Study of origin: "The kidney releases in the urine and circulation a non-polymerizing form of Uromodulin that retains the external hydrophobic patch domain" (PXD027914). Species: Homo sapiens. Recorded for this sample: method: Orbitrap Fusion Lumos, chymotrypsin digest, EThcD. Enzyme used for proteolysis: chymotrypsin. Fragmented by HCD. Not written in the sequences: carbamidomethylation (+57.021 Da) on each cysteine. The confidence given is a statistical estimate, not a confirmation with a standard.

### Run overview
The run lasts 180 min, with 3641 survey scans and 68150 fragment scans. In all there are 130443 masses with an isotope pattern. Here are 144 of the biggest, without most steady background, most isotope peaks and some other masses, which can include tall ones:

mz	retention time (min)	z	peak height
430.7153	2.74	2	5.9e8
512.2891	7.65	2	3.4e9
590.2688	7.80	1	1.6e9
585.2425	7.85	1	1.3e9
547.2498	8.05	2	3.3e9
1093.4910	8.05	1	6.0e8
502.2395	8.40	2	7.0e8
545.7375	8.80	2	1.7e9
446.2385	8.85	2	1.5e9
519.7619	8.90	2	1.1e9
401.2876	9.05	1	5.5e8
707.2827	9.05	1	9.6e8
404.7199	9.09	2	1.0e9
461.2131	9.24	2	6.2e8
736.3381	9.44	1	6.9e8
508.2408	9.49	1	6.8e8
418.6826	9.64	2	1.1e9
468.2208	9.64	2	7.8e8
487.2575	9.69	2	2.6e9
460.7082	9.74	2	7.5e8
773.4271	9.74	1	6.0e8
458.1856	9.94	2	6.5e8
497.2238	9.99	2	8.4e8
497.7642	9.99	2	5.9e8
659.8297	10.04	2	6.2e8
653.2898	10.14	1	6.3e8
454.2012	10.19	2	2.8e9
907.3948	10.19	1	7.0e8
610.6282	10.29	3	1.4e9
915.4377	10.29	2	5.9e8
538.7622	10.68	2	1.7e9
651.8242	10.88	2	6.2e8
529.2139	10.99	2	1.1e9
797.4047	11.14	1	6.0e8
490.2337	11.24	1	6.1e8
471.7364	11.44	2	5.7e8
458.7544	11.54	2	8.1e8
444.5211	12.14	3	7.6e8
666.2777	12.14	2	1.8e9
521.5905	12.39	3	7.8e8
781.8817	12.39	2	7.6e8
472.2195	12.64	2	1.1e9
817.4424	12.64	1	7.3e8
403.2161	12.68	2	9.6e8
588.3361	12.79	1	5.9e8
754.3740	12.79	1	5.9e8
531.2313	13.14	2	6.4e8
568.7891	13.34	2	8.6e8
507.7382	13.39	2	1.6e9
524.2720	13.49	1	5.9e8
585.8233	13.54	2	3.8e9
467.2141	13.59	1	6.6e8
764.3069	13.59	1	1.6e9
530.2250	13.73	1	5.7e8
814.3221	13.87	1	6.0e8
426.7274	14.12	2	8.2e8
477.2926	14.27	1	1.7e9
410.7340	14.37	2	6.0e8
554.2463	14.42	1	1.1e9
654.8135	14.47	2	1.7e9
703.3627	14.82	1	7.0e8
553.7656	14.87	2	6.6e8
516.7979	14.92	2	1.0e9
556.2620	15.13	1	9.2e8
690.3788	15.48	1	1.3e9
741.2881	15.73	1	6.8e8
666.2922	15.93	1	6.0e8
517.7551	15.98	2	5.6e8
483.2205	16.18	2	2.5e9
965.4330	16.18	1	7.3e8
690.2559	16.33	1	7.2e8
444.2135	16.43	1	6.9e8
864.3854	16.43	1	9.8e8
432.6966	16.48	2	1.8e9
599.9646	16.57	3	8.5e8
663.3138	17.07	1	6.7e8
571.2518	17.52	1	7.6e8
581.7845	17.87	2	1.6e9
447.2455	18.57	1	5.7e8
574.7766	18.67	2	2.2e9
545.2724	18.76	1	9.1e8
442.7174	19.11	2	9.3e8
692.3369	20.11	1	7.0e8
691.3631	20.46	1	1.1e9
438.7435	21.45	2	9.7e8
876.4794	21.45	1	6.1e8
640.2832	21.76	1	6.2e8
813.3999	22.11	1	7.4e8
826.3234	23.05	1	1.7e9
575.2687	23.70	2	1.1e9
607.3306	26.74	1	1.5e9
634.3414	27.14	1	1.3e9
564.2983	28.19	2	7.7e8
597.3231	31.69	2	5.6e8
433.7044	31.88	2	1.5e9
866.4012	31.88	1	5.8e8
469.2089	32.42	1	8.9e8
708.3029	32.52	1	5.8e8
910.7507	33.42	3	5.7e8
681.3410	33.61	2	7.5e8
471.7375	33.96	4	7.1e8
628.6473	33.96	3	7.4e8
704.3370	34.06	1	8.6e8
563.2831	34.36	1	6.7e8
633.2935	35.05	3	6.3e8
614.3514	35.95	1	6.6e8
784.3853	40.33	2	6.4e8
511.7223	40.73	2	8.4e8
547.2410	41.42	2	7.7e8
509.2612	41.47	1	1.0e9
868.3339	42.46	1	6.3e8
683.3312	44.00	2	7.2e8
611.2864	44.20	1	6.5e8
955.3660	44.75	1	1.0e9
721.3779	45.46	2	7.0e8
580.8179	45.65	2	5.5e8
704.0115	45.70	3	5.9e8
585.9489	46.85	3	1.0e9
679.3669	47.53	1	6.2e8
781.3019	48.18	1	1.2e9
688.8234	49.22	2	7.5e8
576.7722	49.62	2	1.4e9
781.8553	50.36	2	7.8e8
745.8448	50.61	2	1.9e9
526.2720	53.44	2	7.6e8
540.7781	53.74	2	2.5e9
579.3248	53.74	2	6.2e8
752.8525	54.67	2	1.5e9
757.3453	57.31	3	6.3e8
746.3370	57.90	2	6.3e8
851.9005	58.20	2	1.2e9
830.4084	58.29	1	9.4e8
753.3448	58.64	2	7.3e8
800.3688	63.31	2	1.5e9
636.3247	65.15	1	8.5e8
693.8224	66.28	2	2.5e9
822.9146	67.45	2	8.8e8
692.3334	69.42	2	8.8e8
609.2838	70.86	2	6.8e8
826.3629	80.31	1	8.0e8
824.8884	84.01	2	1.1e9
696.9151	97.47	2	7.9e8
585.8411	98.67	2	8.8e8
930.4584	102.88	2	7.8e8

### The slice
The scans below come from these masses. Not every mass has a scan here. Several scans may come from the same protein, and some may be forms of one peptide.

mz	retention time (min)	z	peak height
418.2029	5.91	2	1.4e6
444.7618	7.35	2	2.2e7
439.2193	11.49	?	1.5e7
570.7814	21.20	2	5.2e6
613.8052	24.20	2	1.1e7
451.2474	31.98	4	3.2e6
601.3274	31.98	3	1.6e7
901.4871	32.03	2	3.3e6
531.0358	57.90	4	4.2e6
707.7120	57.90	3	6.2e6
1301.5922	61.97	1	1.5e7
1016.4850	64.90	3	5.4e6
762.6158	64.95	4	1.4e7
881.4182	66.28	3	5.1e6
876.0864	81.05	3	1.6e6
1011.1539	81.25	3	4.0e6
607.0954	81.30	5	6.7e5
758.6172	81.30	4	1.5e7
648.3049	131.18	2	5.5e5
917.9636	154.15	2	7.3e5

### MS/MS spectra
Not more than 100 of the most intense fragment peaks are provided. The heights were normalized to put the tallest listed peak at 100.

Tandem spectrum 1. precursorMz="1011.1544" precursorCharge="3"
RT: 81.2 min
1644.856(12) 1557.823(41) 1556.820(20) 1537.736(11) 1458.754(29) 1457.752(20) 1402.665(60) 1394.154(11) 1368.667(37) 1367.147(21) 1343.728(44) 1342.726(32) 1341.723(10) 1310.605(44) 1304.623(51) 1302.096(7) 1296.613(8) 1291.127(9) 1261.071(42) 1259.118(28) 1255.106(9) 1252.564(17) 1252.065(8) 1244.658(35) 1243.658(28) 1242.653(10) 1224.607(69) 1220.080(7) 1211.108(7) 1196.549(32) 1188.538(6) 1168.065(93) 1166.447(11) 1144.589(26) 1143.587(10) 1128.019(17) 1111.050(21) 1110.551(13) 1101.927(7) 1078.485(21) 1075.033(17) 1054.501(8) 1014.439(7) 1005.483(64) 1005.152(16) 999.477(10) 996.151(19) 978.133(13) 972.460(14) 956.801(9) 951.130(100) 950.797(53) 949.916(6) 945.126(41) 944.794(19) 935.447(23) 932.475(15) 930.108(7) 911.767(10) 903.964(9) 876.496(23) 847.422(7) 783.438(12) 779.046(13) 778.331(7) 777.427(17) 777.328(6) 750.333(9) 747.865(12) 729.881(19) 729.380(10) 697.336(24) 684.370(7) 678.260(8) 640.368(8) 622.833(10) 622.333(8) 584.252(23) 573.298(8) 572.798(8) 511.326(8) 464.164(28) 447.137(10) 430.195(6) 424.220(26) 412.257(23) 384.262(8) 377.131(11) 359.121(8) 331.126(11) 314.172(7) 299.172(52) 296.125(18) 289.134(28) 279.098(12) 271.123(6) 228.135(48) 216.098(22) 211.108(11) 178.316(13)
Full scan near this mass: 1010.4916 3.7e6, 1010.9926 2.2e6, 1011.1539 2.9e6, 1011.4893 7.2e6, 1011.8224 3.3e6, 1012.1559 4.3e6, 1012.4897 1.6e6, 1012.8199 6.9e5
Assignments: 211.108 b2-NH3, 228.135 b2, 279.098 y2-NH3, 289.134 int. CK, 296.125 y2, 299.172 b3, 384.262 a4, 412.257 b4, 424.220 y3, 511.326 b5, 584.252 y4, 622.833 b11-H2O^2+, 640.368 b6, 697.336 y5, 747.865 y13^2+, 777.427 b7, 847.422 b14^2+, 876.496 b8, 903.964 b15^2+, 911.767 y23^3+, 932.475 b16^2+, 935.447 y24^3+, 949.916 y16^2+, 978.133 y25^3+, 1005.152 parent-H2O^3+, 1005.483 parent-NH3^3+, 1014.439 y8, 1075.033 b19^2+, 1078.485 y18^2+, 1110.551 b20^2+, 1111.050 b20^2+ isotope, 1128.019 y19^2+, 1168.065 b21^2+, 1196.549 y20^2+, 1224.607 b22^2+, 1244.658 b11-H2O, 1252.065 y21-H2O^2+, 1252.564 y21-NH3^2+, 1261.071 y21^2+, 1302.096 y22-NH3^2+, 1304.623 b23^2+, 1310.605 y22^2+, 1367.147 y23^2+, 1368.667 b24^2+, 1394.154 y24-NH3^2+, 1402.665 y24^2+, 1537.736 b13
Best hit: VQALVEHVKEECDRLGPGMADICKNY (prob. 99%)

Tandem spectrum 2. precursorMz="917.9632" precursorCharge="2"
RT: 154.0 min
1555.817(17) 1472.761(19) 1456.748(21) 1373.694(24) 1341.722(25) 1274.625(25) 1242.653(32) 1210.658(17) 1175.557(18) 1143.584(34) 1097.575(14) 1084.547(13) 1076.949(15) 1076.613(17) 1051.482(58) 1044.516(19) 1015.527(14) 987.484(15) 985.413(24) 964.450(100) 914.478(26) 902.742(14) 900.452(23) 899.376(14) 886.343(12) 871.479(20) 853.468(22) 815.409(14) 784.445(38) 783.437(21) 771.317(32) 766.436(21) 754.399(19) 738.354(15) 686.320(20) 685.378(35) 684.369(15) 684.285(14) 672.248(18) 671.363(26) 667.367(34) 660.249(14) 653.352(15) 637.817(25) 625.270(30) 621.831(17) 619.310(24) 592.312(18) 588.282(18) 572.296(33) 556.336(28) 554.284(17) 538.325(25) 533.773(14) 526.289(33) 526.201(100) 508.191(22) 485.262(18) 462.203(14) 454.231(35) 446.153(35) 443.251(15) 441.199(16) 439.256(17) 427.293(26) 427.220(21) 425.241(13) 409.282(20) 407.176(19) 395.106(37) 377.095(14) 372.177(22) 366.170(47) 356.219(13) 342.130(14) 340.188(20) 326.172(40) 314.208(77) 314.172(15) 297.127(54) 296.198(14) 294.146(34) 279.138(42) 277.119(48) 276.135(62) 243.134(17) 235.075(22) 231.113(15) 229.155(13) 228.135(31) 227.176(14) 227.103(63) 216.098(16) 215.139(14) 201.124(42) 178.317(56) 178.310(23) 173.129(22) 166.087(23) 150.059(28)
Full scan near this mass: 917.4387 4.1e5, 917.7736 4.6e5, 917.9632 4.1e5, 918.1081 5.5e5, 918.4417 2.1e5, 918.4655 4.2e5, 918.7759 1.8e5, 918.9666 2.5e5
Assignments: 173.129 a2, 201.124 b2, 215.139 y2-CH4SO, 279.138 y2, 296.198 b3-H2O, 314.208 b3, 340.188 int. PEL, 356.219 int. LLE, 366.170 y3, 372.177 int. LEE, 377.095 int. CSM[+15.9949]-H2O, 395.106 int. CSM[+15.9949], 409.282 b4-H2O, 427.220 int. SPEL, 427.293 b4, 439.256 int. PELV, 462.203 y4-CH4SO, 485.262 int. LLEE, 508.191 y4-H2O, 526.201 y4, 538.325 b5-H2O, 556.336 b5, 625.270 y5, 667.367 b6-H2O, 685.378 b6, 686.320 int. PELVCS, 738.354 y6, 766.436 b7-H2O, 784.445 b7, 853.468 b8-H2O, 871.479 b8, 900.452 y8-CH4SO, 964.450 y8, 987.484 y9-CH4SO, 1051.482 y9, 1097.575 b10, 1210.658 b11
Best hit: SILLEEVSPELVCSM[+15.9949]L (prob. 99%)

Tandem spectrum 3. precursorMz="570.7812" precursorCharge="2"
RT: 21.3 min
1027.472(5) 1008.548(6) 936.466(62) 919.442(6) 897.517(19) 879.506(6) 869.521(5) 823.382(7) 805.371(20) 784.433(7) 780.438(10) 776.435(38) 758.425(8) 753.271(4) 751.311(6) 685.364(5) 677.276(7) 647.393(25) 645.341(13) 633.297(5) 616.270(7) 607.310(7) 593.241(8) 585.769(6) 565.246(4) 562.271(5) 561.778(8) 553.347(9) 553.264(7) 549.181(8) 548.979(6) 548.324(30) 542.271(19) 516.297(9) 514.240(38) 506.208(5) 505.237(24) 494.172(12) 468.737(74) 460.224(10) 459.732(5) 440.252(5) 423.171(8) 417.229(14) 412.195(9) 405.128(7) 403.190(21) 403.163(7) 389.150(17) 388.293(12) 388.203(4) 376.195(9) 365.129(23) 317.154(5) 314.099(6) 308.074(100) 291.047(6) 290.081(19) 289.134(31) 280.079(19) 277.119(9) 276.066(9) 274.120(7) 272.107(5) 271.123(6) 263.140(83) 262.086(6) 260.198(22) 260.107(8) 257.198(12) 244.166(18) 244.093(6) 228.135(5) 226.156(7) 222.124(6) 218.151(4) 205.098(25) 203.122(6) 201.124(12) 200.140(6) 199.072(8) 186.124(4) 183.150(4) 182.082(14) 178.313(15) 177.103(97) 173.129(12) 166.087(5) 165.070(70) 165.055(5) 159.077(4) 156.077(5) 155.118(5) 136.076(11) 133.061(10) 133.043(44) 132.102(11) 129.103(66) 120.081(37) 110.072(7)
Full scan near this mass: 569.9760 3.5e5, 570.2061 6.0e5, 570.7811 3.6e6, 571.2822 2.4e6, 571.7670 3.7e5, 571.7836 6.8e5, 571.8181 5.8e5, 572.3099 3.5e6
Assignments: 120.081 immonium F, 132.102 y1, 133.043 immonium C(cam), 177.103 a2, 205.098 b2, 260.198 y2, 365.129 b3, 388.203 int. VCK, 388.293 y3, 389.150 int. CEV, 417.229 int. CKK, 459.732 y7-H2O^2+, 460.224 y7-NH3^2+, 468.737 y7^2+, 494.172 b4, 505.237 b8^2+, 516.297 int. VCKK, 542.271 y8^2+, 548.324 y4, 549.181 int. CEVC, 561.778 parent-H2O^2+, 562.271 parent-NH3^2+, 565.246 a5, 593.241 b5, 647.393 y5, 753.271 b6, 758.425 y6-H2O, 776.435 y6, 919.442 y7-NH3, 936.466 y7
Best hit: GFCEVCKKL (prob. 99%)

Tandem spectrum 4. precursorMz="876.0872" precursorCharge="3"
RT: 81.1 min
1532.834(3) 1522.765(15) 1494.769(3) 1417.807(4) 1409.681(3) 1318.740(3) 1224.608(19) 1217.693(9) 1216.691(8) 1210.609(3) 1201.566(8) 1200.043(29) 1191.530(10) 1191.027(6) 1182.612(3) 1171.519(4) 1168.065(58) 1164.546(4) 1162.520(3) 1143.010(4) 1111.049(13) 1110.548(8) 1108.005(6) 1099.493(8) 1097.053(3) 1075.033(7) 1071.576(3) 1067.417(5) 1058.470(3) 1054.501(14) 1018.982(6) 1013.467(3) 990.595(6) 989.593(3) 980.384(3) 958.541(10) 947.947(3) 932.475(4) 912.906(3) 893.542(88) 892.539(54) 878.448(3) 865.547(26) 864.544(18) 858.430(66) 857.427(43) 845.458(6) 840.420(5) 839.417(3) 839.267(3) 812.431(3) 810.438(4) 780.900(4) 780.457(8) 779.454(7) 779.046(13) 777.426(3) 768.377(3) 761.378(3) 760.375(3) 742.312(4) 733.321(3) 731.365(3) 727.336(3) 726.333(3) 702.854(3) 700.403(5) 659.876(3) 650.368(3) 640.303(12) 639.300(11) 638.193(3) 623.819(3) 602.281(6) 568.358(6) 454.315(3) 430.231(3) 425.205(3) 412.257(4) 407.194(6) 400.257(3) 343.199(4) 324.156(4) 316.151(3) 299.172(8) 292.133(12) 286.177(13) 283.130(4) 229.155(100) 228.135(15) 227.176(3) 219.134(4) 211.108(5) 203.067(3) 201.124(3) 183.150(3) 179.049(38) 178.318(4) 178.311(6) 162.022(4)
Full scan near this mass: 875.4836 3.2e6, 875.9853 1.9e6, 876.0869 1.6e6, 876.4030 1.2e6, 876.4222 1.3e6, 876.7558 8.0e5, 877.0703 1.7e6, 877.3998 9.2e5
Compared with scan 1, this peptide measures about 405.20 Da lighter. Recurring here: scan 1's b3, b4, b7, b16^2+, b19^2+, b20^2+, b21^2+ and b22^2+. Shifted by that mass, divided by the ion's charge: scan 1's y4 to 179.049 (y1 here), y5 to 292.133 (y2 here), y21^2+ to 1058.470 (y18^2+ here), y22^2+ to 1108.005 (y19^2+ here), y23^2+ to 1164.546 (y20^2+ here).
Assignments: 179.049 y1, 211.108 b2-NH3, 228.135 b2, 292.133 y2, 299.172 b3, 412.257 b4, 702.854 b12-H2O^2+, 777.426 b7, 932.475 b16^2+, 1058.470 y18^2+, 1075.033 b19^2+, 1099.493 y19-NH3^2+, 1108.005 y19^2+, 1110.548 b20^2+, 1111.049 b20^2+ isotope, 1164.546 y20^2+, 1168.065 b21^2+, 1224.608 b22^2+
Best hit: VQALVEHVKEECDRLGPGMADIC (prob. 90%)

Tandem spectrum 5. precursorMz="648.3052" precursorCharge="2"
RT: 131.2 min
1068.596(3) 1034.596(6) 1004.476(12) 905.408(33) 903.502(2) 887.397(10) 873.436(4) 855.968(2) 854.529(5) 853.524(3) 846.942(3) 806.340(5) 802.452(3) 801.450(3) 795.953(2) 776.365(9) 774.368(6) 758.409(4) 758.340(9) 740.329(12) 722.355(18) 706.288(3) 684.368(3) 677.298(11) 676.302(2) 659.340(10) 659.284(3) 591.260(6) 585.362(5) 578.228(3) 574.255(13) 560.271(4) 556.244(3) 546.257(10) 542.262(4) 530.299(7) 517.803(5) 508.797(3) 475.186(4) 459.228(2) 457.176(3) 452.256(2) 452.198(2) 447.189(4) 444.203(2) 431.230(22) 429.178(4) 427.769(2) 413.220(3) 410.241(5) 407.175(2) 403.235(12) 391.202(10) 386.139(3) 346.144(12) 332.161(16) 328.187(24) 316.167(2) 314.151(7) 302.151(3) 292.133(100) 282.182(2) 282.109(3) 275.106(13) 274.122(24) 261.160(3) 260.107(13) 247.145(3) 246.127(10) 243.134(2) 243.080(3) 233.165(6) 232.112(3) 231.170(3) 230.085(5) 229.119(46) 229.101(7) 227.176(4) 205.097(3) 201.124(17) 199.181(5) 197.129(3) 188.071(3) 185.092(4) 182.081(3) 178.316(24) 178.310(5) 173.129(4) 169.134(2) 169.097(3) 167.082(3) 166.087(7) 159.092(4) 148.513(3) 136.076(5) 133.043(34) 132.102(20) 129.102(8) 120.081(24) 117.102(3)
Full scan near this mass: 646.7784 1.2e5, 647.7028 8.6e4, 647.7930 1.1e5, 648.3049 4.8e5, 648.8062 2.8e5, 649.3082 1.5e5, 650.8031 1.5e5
Assignments: 120.081 immonium F, 132.102 y1, 133.043 immonium C(cam), 167.082 int. PS-H2O, 185.092 int. PS, 201.124 a2, 229.119 b2, 232.112 int. VC-CO, 247.145 int. FV, 260.107 int. VC, 274.122 y2-H2O, 292.133 y2, 314.151 int. PSF-H2O, 328.187 b3, 332.161 int. PSF, 346.144 int. VMD, 391.202 y3, 407.175 int. FVC, 431.230 a4, 447.189 int. DPSF, 459.228 b4, 475.186 int. EVMD, 546.257 a5, 556.244 b5-H2O, 574.255 b5, 591.260 int. PSFVC, 722.355 y6, 740.329 b7-H2O, 758.340 b7, 887.397 b8-H2O, 905.408 b8, 1004.476 b9
Best hit: VEVMDPSFVCL (prob. 99%)

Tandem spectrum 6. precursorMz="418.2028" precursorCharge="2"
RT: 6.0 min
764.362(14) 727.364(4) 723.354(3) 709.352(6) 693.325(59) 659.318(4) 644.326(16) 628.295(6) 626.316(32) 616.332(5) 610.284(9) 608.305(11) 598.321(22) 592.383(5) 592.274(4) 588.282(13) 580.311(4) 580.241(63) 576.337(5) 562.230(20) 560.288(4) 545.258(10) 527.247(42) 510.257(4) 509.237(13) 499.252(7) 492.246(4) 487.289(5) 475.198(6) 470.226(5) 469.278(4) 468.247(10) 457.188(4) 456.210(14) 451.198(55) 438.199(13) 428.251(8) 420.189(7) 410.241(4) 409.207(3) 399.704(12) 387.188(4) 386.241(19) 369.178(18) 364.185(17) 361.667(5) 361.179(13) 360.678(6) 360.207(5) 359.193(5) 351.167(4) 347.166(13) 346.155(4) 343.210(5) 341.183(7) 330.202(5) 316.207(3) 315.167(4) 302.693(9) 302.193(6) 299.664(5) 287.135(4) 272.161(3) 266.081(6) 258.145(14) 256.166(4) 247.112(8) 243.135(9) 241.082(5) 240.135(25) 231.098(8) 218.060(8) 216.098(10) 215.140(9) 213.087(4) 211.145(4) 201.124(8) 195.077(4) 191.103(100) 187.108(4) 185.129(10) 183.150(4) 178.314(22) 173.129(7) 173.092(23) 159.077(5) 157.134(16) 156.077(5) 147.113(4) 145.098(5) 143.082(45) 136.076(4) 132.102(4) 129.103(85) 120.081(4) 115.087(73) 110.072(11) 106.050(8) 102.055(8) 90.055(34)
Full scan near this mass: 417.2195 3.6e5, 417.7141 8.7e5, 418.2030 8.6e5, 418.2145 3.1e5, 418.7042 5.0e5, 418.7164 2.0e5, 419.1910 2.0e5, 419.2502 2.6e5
Assignments: 102.055 immonium E, 106.050 y1, 115.087 a2, 143.082 b2, 256.166 b3, 266.081 y2, 315.167 int. EKG, 346.155 int. KGC, 347.166 y6^2+, 428.251 int. LEKG, 451.198 y4, 475.198 int. EKGC, 562.230 y5-H2O, 580.241 y5, 693.325 y6, 764.362 y7
Best hit: AALEKGCS (prob. 99%)

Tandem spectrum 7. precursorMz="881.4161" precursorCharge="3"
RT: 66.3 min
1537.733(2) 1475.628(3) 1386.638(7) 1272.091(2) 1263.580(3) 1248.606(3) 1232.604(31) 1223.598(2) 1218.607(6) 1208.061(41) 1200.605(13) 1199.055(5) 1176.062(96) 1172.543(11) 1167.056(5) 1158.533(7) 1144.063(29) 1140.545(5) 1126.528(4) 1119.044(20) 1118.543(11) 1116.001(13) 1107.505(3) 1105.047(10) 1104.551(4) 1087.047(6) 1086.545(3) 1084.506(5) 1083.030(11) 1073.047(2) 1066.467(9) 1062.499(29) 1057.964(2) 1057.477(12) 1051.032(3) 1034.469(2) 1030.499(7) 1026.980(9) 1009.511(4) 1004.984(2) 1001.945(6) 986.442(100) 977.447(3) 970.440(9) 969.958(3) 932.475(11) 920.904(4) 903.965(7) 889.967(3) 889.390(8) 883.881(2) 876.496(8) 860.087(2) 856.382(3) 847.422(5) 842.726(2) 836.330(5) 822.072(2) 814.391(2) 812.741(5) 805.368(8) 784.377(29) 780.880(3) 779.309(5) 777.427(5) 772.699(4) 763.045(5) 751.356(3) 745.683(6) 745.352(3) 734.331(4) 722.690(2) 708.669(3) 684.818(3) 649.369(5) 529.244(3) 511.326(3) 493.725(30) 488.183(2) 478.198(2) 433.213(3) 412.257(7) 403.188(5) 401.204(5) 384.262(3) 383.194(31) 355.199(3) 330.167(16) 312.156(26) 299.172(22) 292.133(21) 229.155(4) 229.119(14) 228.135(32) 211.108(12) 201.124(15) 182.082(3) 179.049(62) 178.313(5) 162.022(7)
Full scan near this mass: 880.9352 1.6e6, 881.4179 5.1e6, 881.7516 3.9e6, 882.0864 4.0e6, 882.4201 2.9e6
Against scan 4, this peptide measures about 15.99 Da heavier. Recurring here: scan 4's b2, b3, b4, b7, b16^2+, y1 and y2. Shifted by that mass, divided by the ion's charge: scan 4's b19^2+ to 1083.030, b20^2+ to 1118.543, b21^2+ to 1176.062, b22^2+ to 1232.604, y18^2+ to 1066.467.
Assignments: 179.049 y1, 201.124 int. VE-CO, 211.108 b2-NH3, 228.135 b2, 229.119 int. VE, 292.133 y2, 299.172 b3, 384.262 a4, 412.257 b4, 478.198 y4, 488.183 int. PGM[+15.9949]AD, 511.326 b5, 777.427 b7, 779.309 y7, 836.330 y8, 847.422 b14^2+, 860.087 parent-CH4SO^3+, 876.496 b8, 883.881 y15^2+, 903.965 b15^2+, 932.475 b16^2+, 1001.945 y17^2+, 1009.511 b18^2+, 1034.469 y18-CH4SO^2+, 1066.467 y18^2+, 1083.030 b19^2+, 1116.001 y19^2+, 1118.543 b20^2+, 1119.044 b20^2+ isotope, 1140.545 y20-CH4SO^2+, 1167.056 b21-H2O^2+, 1172.543 y20^2+, 1176.062 b21^2+, 1199.055 y21-H2O^2+, 1208.061 y21^2+, 1223.598 b22-H2O^2+, 1232.604 b22^2+, 1263.580 y22-NH3^2+, 1272.091 y22^2+, 1537.733 b13
Best hit: VQALVEHVKEECDRLGPGM[+15.9949]ADIC (prob. 95%)

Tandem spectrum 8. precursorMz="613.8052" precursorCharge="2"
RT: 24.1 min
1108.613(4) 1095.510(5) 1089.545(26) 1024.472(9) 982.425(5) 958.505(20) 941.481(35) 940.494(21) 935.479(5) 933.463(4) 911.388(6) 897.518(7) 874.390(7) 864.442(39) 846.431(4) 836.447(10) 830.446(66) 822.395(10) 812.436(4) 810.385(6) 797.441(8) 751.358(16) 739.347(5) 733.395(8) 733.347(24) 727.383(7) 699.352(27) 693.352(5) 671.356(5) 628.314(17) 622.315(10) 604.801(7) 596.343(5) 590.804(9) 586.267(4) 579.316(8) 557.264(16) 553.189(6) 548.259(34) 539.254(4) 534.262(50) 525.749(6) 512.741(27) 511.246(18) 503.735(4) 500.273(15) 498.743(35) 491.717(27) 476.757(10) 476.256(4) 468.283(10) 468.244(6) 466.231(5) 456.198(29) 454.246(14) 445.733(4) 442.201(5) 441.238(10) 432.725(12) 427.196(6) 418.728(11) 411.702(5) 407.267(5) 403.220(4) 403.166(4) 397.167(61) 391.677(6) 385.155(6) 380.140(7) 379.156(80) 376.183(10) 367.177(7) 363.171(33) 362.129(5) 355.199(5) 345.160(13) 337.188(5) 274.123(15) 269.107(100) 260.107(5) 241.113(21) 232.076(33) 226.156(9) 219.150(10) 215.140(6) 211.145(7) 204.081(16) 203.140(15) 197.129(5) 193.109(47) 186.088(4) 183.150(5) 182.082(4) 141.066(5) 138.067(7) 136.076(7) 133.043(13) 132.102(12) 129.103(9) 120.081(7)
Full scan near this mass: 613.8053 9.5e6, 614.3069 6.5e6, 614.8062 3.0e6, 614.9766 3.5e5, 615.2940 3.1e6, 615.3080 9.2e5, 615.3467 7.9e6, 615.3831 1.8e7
Assignments: 132.102 y1, 133.043 immonium C(cam), 203.140 y2, 204.081 int. CA-CO, 226.156 int. PK, 232.076 int. CA, 241.113 a2, 260.107 int. MQ, 269.107 b2, 274.123 int. IC, 337.188 int. PKE-H2O, 345.160 y3-H2O, 355.199 int. PKE, 363.171 y3, 367.177 b6-H2O^2+, 376.183 b6^2+, 379.156 b3-H2O, 380.140 b3-NH3, 385.155 int. EIC-H2O, 397.167 b3, 403.166 int. EIC, 432.725 b7^2+, 468.283 int. PKEI, 476.256 y4, 503.735 b8-H2O^2+, 512.741 b8^2+, 539.254 b9-H2O^2+, 548.259 b9^2+, 604.801 parent-H2O^2+, 622.315 b5, 628.314 int. PKEIC, 699.352 int. PKEICA, 733.347 b6-H2O, 733.395 y6, 751.358 b6, 812.436 y7-H2O, 830.446 y7, 836.447 a7, 846.431 b7-H2O, 864.442 b7, 940.494 y8-H2O, 941.481 y8-NH3, 958.505 y8, 1024.472 b8, 1089.545 y9, 1095.510 b9
Best hit: HMQPKEICAL (prob. 99%)

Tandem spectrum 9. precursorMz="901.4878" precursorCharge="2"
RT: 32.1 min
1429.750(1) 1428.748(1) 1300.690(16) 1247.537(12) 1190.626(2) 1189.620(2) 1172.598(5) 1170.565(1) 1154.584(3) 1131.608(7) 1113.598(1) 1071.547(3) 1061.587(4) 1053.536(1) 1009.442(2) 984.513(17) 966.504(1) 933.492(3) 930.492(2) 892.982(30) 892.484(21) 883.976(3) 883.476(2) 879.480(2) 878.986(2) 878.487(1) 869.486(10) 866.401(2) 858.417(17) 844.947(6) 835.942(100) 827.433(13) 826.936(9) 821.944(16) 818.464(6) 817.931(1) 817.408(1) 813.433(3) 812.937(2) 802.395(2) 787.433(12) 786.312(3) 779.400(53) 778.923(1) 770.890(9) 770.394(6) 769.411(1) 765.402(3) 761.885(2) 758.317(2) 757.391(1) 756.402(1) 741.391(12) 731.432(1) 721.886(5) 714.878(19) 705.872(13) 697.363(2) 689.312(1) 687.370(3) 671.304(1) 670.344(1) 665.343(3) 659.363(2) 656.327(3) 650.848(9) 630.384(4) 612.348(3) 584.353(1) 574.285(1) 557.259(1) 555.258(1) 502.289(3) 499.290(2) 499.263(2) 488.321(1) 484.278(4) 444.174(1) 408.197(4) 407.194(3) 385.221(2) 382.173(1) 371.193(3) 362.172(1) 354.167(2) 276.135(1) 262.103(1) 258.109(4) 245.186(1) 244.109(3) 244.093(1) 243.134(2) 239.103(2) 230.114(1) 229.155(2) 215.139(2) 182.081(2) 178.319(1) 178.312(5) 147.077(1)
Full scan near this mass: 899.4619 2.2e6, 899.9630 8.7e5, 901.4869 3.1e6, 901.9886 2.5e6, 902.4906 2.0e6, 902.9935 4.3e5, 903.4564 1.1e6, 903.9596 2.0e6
Assignments: 215.139 int. LE-CO, 230.114 int. QE-CO, 243.134 int. LE, 245.186 y2, 258.109 int. QE, 371.193 int. QEI, 385.221 b3, 484.278 y4-H2O, 499.263 b4, 499.290 int. KQEI, 502.289 y4, 584.353 a5, 612.348 b5, 630.384 y5, 650.848 b11^2+, 705.872 b12-H2O^2+, 714.878 b12^2+, 731.432 y6, 741.391 b6, 770.394 b13-H2O^2+, 770.890 b13-NH3^2+, 778.923 y13-NH3^2+, 779.400 b13^2+, 787.433 y13^2+, 818.464 y7, 826.936 b14-H2O^2+, 827.433 b14-NH3^2+, 835.942 b14^2+, 844.947 y14^2+, 869.486 b7, 892.484 parent-H2O^2+, 892.982 parent-NH3^2+, 933.492 y8, 966.504 b8-H2O, 984.513 b8, 1053.536 b9-H2O, 1061.587 y9, 1071.547 b9, 1154.584 b10-H2O, 1172.598 b10, 1190.626 y10, 1300.690 b11, 1428.748 b12, 1429.750 b12 isotope
Best hit: LDRNLEKN[+0.9840]STKQEIL (prob. 99%)

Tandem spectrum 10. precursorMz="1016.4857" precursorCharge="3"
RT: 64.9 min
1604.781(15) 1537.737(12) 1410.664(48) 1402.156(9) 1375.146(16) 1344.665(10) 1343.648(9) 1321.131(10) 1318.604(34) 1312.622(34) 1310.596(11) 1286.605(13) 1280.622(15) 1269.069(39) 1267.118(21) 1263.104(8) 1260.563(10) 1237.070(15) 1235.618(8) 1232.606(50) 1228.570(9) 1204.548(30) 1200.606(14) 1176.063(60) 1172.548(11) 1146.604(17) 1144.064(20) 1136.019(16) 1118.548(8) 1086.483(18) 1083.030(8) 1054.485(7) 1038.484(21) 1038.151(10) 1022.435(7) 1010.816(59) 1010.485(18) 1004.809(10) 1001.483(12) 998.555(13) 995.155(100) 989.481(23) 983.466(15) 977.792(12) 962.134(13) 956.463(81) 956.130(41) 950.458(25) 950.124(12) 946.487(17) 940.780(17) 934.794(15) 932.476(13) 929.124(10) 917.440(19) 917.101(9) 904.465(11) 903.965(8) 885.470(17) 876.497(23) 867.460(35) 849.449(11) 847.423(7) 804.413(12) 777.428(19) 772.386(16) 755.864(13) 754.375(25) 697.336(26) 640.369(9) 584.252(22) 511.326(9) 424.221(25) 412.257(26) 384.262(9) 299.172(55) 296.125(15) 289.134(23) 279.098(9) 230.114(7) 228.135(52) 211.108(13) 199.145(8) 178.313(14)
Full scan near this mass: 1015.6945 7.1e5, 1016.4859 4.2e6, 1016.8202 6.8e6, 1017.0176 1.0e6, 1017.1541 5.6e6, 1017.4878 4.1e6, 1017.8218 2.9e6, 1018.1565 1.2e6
Relative to scan 1, the neutral mass is about 15.99 Da heavier. The peaks in common include scan 1's b13, b14^2+, b15^2+, b16^2+, y2, y3, y4 and y5. Moved by the same mass, divided by the ion's charge: that scan's b19^2+ to 1083.030, b20^2+ to 1118.548, b21^2+ to 1176.063, b22^2+ to 1232.606, b23^2+ to 1312.622.
Assignments: 211.108 b2-NH3, 228.135 b2, 279.098 y2-NH3, 289.134 int. CK, 296.125 y2, 299.172 b3, 384.262 a4, 412.257 b4, 424.221 y3, 511.326 b5, 584.252 y4, 640.369 b6, 697.336 y5, 755.864 y13^2+, 777.428 b7, 847.423 b14^2+, 876.497 b8, 903.965 b15^2+, 904.465 b15^2+ isotope, 917.101 y23^3+, 917.440 y23^3+ isotope, 932.476 b16^2+, 940.780 y24^3+, 983.466 y25^3+, 995.155 parent-CH4SO^3+, 1010.485 parent-H2O^3+, 1010.816 parent-NH3^3+, 1022.435 y17^2+, 1054.485 y18-CH4SO^2+, 1083.030 b19^2+, 1086.483 y18^2+, 1118.548 b20^2+, 1136.019 y19^2+, 1172.548 y20-CH4SO^2+, 1176.063 b21^2+, 1204.548 y20^2+, 1232.606 b22^2+, 1237.070 y21-CH4SO^2+, 1260.563 y21-NH3^2+, 1269.069 y21^2+, 1286.605 y22-CH4SO^2+, 1312.622 b23^2+, 1318.604 y22^2+, 1375.146 y23^2+, 1402.156 y24-NH3^2+, 1410.664 y24^2+, 1537.737 b13
Best hit: VQALVEHVKEECDRLGPGM[+15.9949]ADICKNY (prob. 98%)

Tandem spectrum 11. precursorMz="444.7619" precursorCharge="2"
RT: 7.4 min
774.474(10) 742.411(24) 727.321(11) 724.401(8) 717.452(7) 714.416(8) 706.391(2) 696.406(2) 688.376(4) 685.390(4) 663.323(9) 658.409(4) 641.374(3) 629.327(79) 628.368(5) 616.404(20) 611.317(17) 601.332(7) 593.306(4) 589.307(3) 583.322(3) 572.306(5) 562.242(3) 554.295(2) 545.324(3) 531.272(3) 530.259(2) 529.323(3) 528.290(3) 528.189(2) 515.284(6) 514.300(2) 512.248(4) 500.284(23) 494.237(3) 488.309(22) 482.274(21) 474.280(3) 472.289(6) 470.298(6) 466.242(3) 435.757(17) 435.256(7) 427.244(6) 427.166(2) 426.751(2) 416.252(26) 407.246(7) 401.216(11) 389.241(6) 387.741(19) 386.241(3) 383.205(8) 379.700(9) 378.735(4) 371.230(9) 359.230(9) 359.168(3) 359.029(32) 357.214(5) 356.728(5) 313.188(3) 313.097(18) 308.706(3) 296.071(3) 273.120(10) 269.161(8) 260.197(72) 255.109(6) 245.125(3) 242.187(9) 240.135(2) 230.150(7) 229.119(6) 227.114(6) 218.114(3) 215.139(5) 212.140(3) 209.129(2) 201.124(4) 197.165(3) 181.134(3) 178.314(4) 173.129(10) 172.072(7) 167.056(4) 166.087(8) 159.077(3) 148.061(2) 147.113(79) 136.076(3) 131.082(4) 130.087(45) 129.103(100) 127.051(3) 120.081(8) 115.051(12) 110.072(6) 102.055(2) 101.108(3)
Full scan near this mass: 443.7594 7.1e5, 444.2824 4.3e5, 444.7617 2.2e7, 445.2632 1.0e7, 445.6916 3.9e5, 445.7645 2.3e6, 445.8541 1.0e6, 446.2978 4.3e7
Assignments: 101.108 immonium K, 115.051 b2, 172.072 b3, 245.125 a4, 255.109 b4-H2O, 273.120 b4, 308.706 y6^2+, 359.230 y7^2+, 371.230 y4-H2O, 378.735 y8-H2O^2+, 383.205 b5-H2O, 386.241 int. GTKV, 387.741 y8^2+, 389.241 y4, 401.216 b5, 407.246 b9^2+, 416.252 y9^2+, 435.757 parent-H2O^2+, 470.298 y5-H2O, 472.289 a6, 482.274 b6-H2O, 488.309 y5, 500.284 b6, 583.322 b7-H2O, 601.332 b7, 616.404 y6, 717.452 y7, 774.474 y8
Best hit: GGGTKVTVLG (prob. 90%) / GGGTKVTLVG (prob. 10%)
These differ by one swap of neighbours.

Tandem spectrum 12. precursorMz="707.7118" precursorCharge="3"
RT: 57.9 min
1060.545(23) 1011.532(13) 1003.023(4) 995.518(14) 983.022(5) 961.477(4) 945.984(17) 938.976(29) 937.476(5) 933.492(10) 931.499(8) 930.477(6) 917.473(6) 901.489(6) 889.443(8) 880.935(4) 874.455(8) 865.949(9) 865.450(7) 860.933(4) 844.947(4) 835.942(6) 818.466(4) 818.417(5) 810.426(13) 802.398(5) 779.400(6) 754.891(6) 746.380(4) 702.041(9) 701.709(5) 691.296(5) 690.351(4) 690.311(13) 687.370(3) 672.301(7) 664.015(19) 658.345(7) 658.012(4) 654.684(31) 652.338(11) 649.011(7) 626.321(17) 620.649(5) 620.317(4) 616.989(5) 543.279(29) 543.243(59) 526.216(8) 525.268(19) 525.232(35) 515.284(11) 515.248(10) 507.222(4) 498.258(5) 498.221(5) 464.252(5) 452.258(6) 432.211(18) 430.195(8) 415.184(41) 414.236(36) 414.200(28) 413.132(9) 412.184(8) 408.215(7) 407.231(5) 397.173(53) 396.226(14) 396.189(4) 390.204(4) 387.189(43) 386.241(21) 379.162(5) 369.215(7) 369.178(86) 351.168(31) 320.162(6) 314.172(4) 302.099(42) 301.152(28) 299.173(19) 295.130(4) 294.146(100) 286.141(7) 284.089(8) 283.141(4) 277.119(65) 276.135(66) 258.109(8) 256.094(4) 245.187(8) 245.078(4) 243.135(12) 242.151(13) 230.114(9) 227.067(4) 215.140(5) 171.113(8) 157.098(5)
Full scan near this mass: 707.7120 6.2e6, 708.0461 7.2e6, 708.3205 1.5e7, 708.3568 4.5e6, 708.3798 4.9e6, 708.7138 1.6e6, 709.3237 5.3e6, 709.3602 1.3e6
Relative to scan 9, the neutral mass is about 319.15 Da heavier. Shared peaks include that scan's y2, y7, y8 and y14^2+. Moved by the same mass, divided by the ion's charge: that scan's b4 to 818.417 (b7 here), b5 to 931.499 (b8 here), b6 to 1060.545 (b9 here), b11^2+ to 810.426 (b14^2+ here), b12^2+ to 874.455 (b15^2+ here).
Assignments: 157.098 b2, 245.187 y2, 320.162 b3, 652.338 b11^2+, 701.709 parent-H2O^3+, 702.041 parent-NH3^3+, 746.380 b13^2+, 810.426 b14^2+, 818.417 b7, 818.466 y7, 835.942 y14-H2O^2+, 844.947 y14^2+, 865.450 b15-H2O^2+, 865.949 b15-NH3^2+, 874.455 b15^2+, 901.489 y15^2+, 931.499 b8, 933.492 y8, 938.976 b16^2+, 983.022 y16^2+, 995.518 b17^2+, 1003.023 y17-NH3^2+, 1011.532 y17^2+, 1060.545 b9
Best hit: VGYLDRNLEKN[+0.9840]STKQEIL (prob. 99%)

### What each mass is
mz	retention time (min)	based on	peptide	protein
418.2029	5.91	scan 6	AALEKGCS	PSAP
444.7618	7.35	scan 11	GGGTKVTVLG	-
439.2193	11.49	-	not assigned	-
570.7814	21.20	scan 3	GFCEVCKKL	PSAP
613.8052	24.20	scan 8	HMQPKEICAL	PSAP
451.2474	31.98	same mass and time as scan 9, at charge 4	LDRNLEKN[+0.9840]STKQEIL	PSAP
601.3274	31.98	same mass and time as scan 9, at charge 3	LDRNLEKN[+0.9840]STKQEIL	PSAP
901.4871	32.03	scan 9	LDRNLEKN[+0.9840]STKQEIL	PSAP
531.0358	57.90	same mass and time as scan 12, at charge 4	VGYLDRNLEKN[+0.9840]STKQEIL	PSAP
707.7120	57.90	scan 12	VGYLDRNLEKN[+0.9840]STKQEIL	PSAP
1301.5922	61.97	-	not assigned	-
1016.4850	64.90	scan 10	VQALVEHVKEECDRLGPGM[+15.9949]ADICKNY	PSAP
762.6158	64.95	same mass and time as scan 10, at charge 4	VQALVEHVKEECDRLGPGM[+15.9949]ADICKNY	PSAP
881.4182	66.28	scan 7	VQALVEHVKEECDRLGPGM[+15.9949]ADIC	PSAP
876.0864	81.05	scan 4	VQALVEHVKEECDRLGPGMADIC	PSAP
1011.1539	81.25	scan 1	VQALVEHVKEECDRLGPGMADICKNY	PSAP
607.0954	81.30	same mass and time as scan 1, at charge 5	VQALVEHVKEECDRLGPGMADICKNY	PSAP
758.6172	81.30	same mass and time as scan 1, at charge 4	VQALVEHVKEECDRLGPGMADICKNY	PSAP
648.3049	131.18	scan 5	VEVMDPSFVCL	PSAP
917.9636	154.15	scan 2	SILLEEVSPELVCSM[+15.9949]L	PSAP

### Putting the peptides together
- Scans 1, 2, 3, 4, 5, 6, 7, 8, 9, 10 and 12: 9 peptides of Prosaposin (PSAP, P07602). These scans cover residues 219-244, 258-267, 370-385, 407-441 and 467-477 of its 524 residues.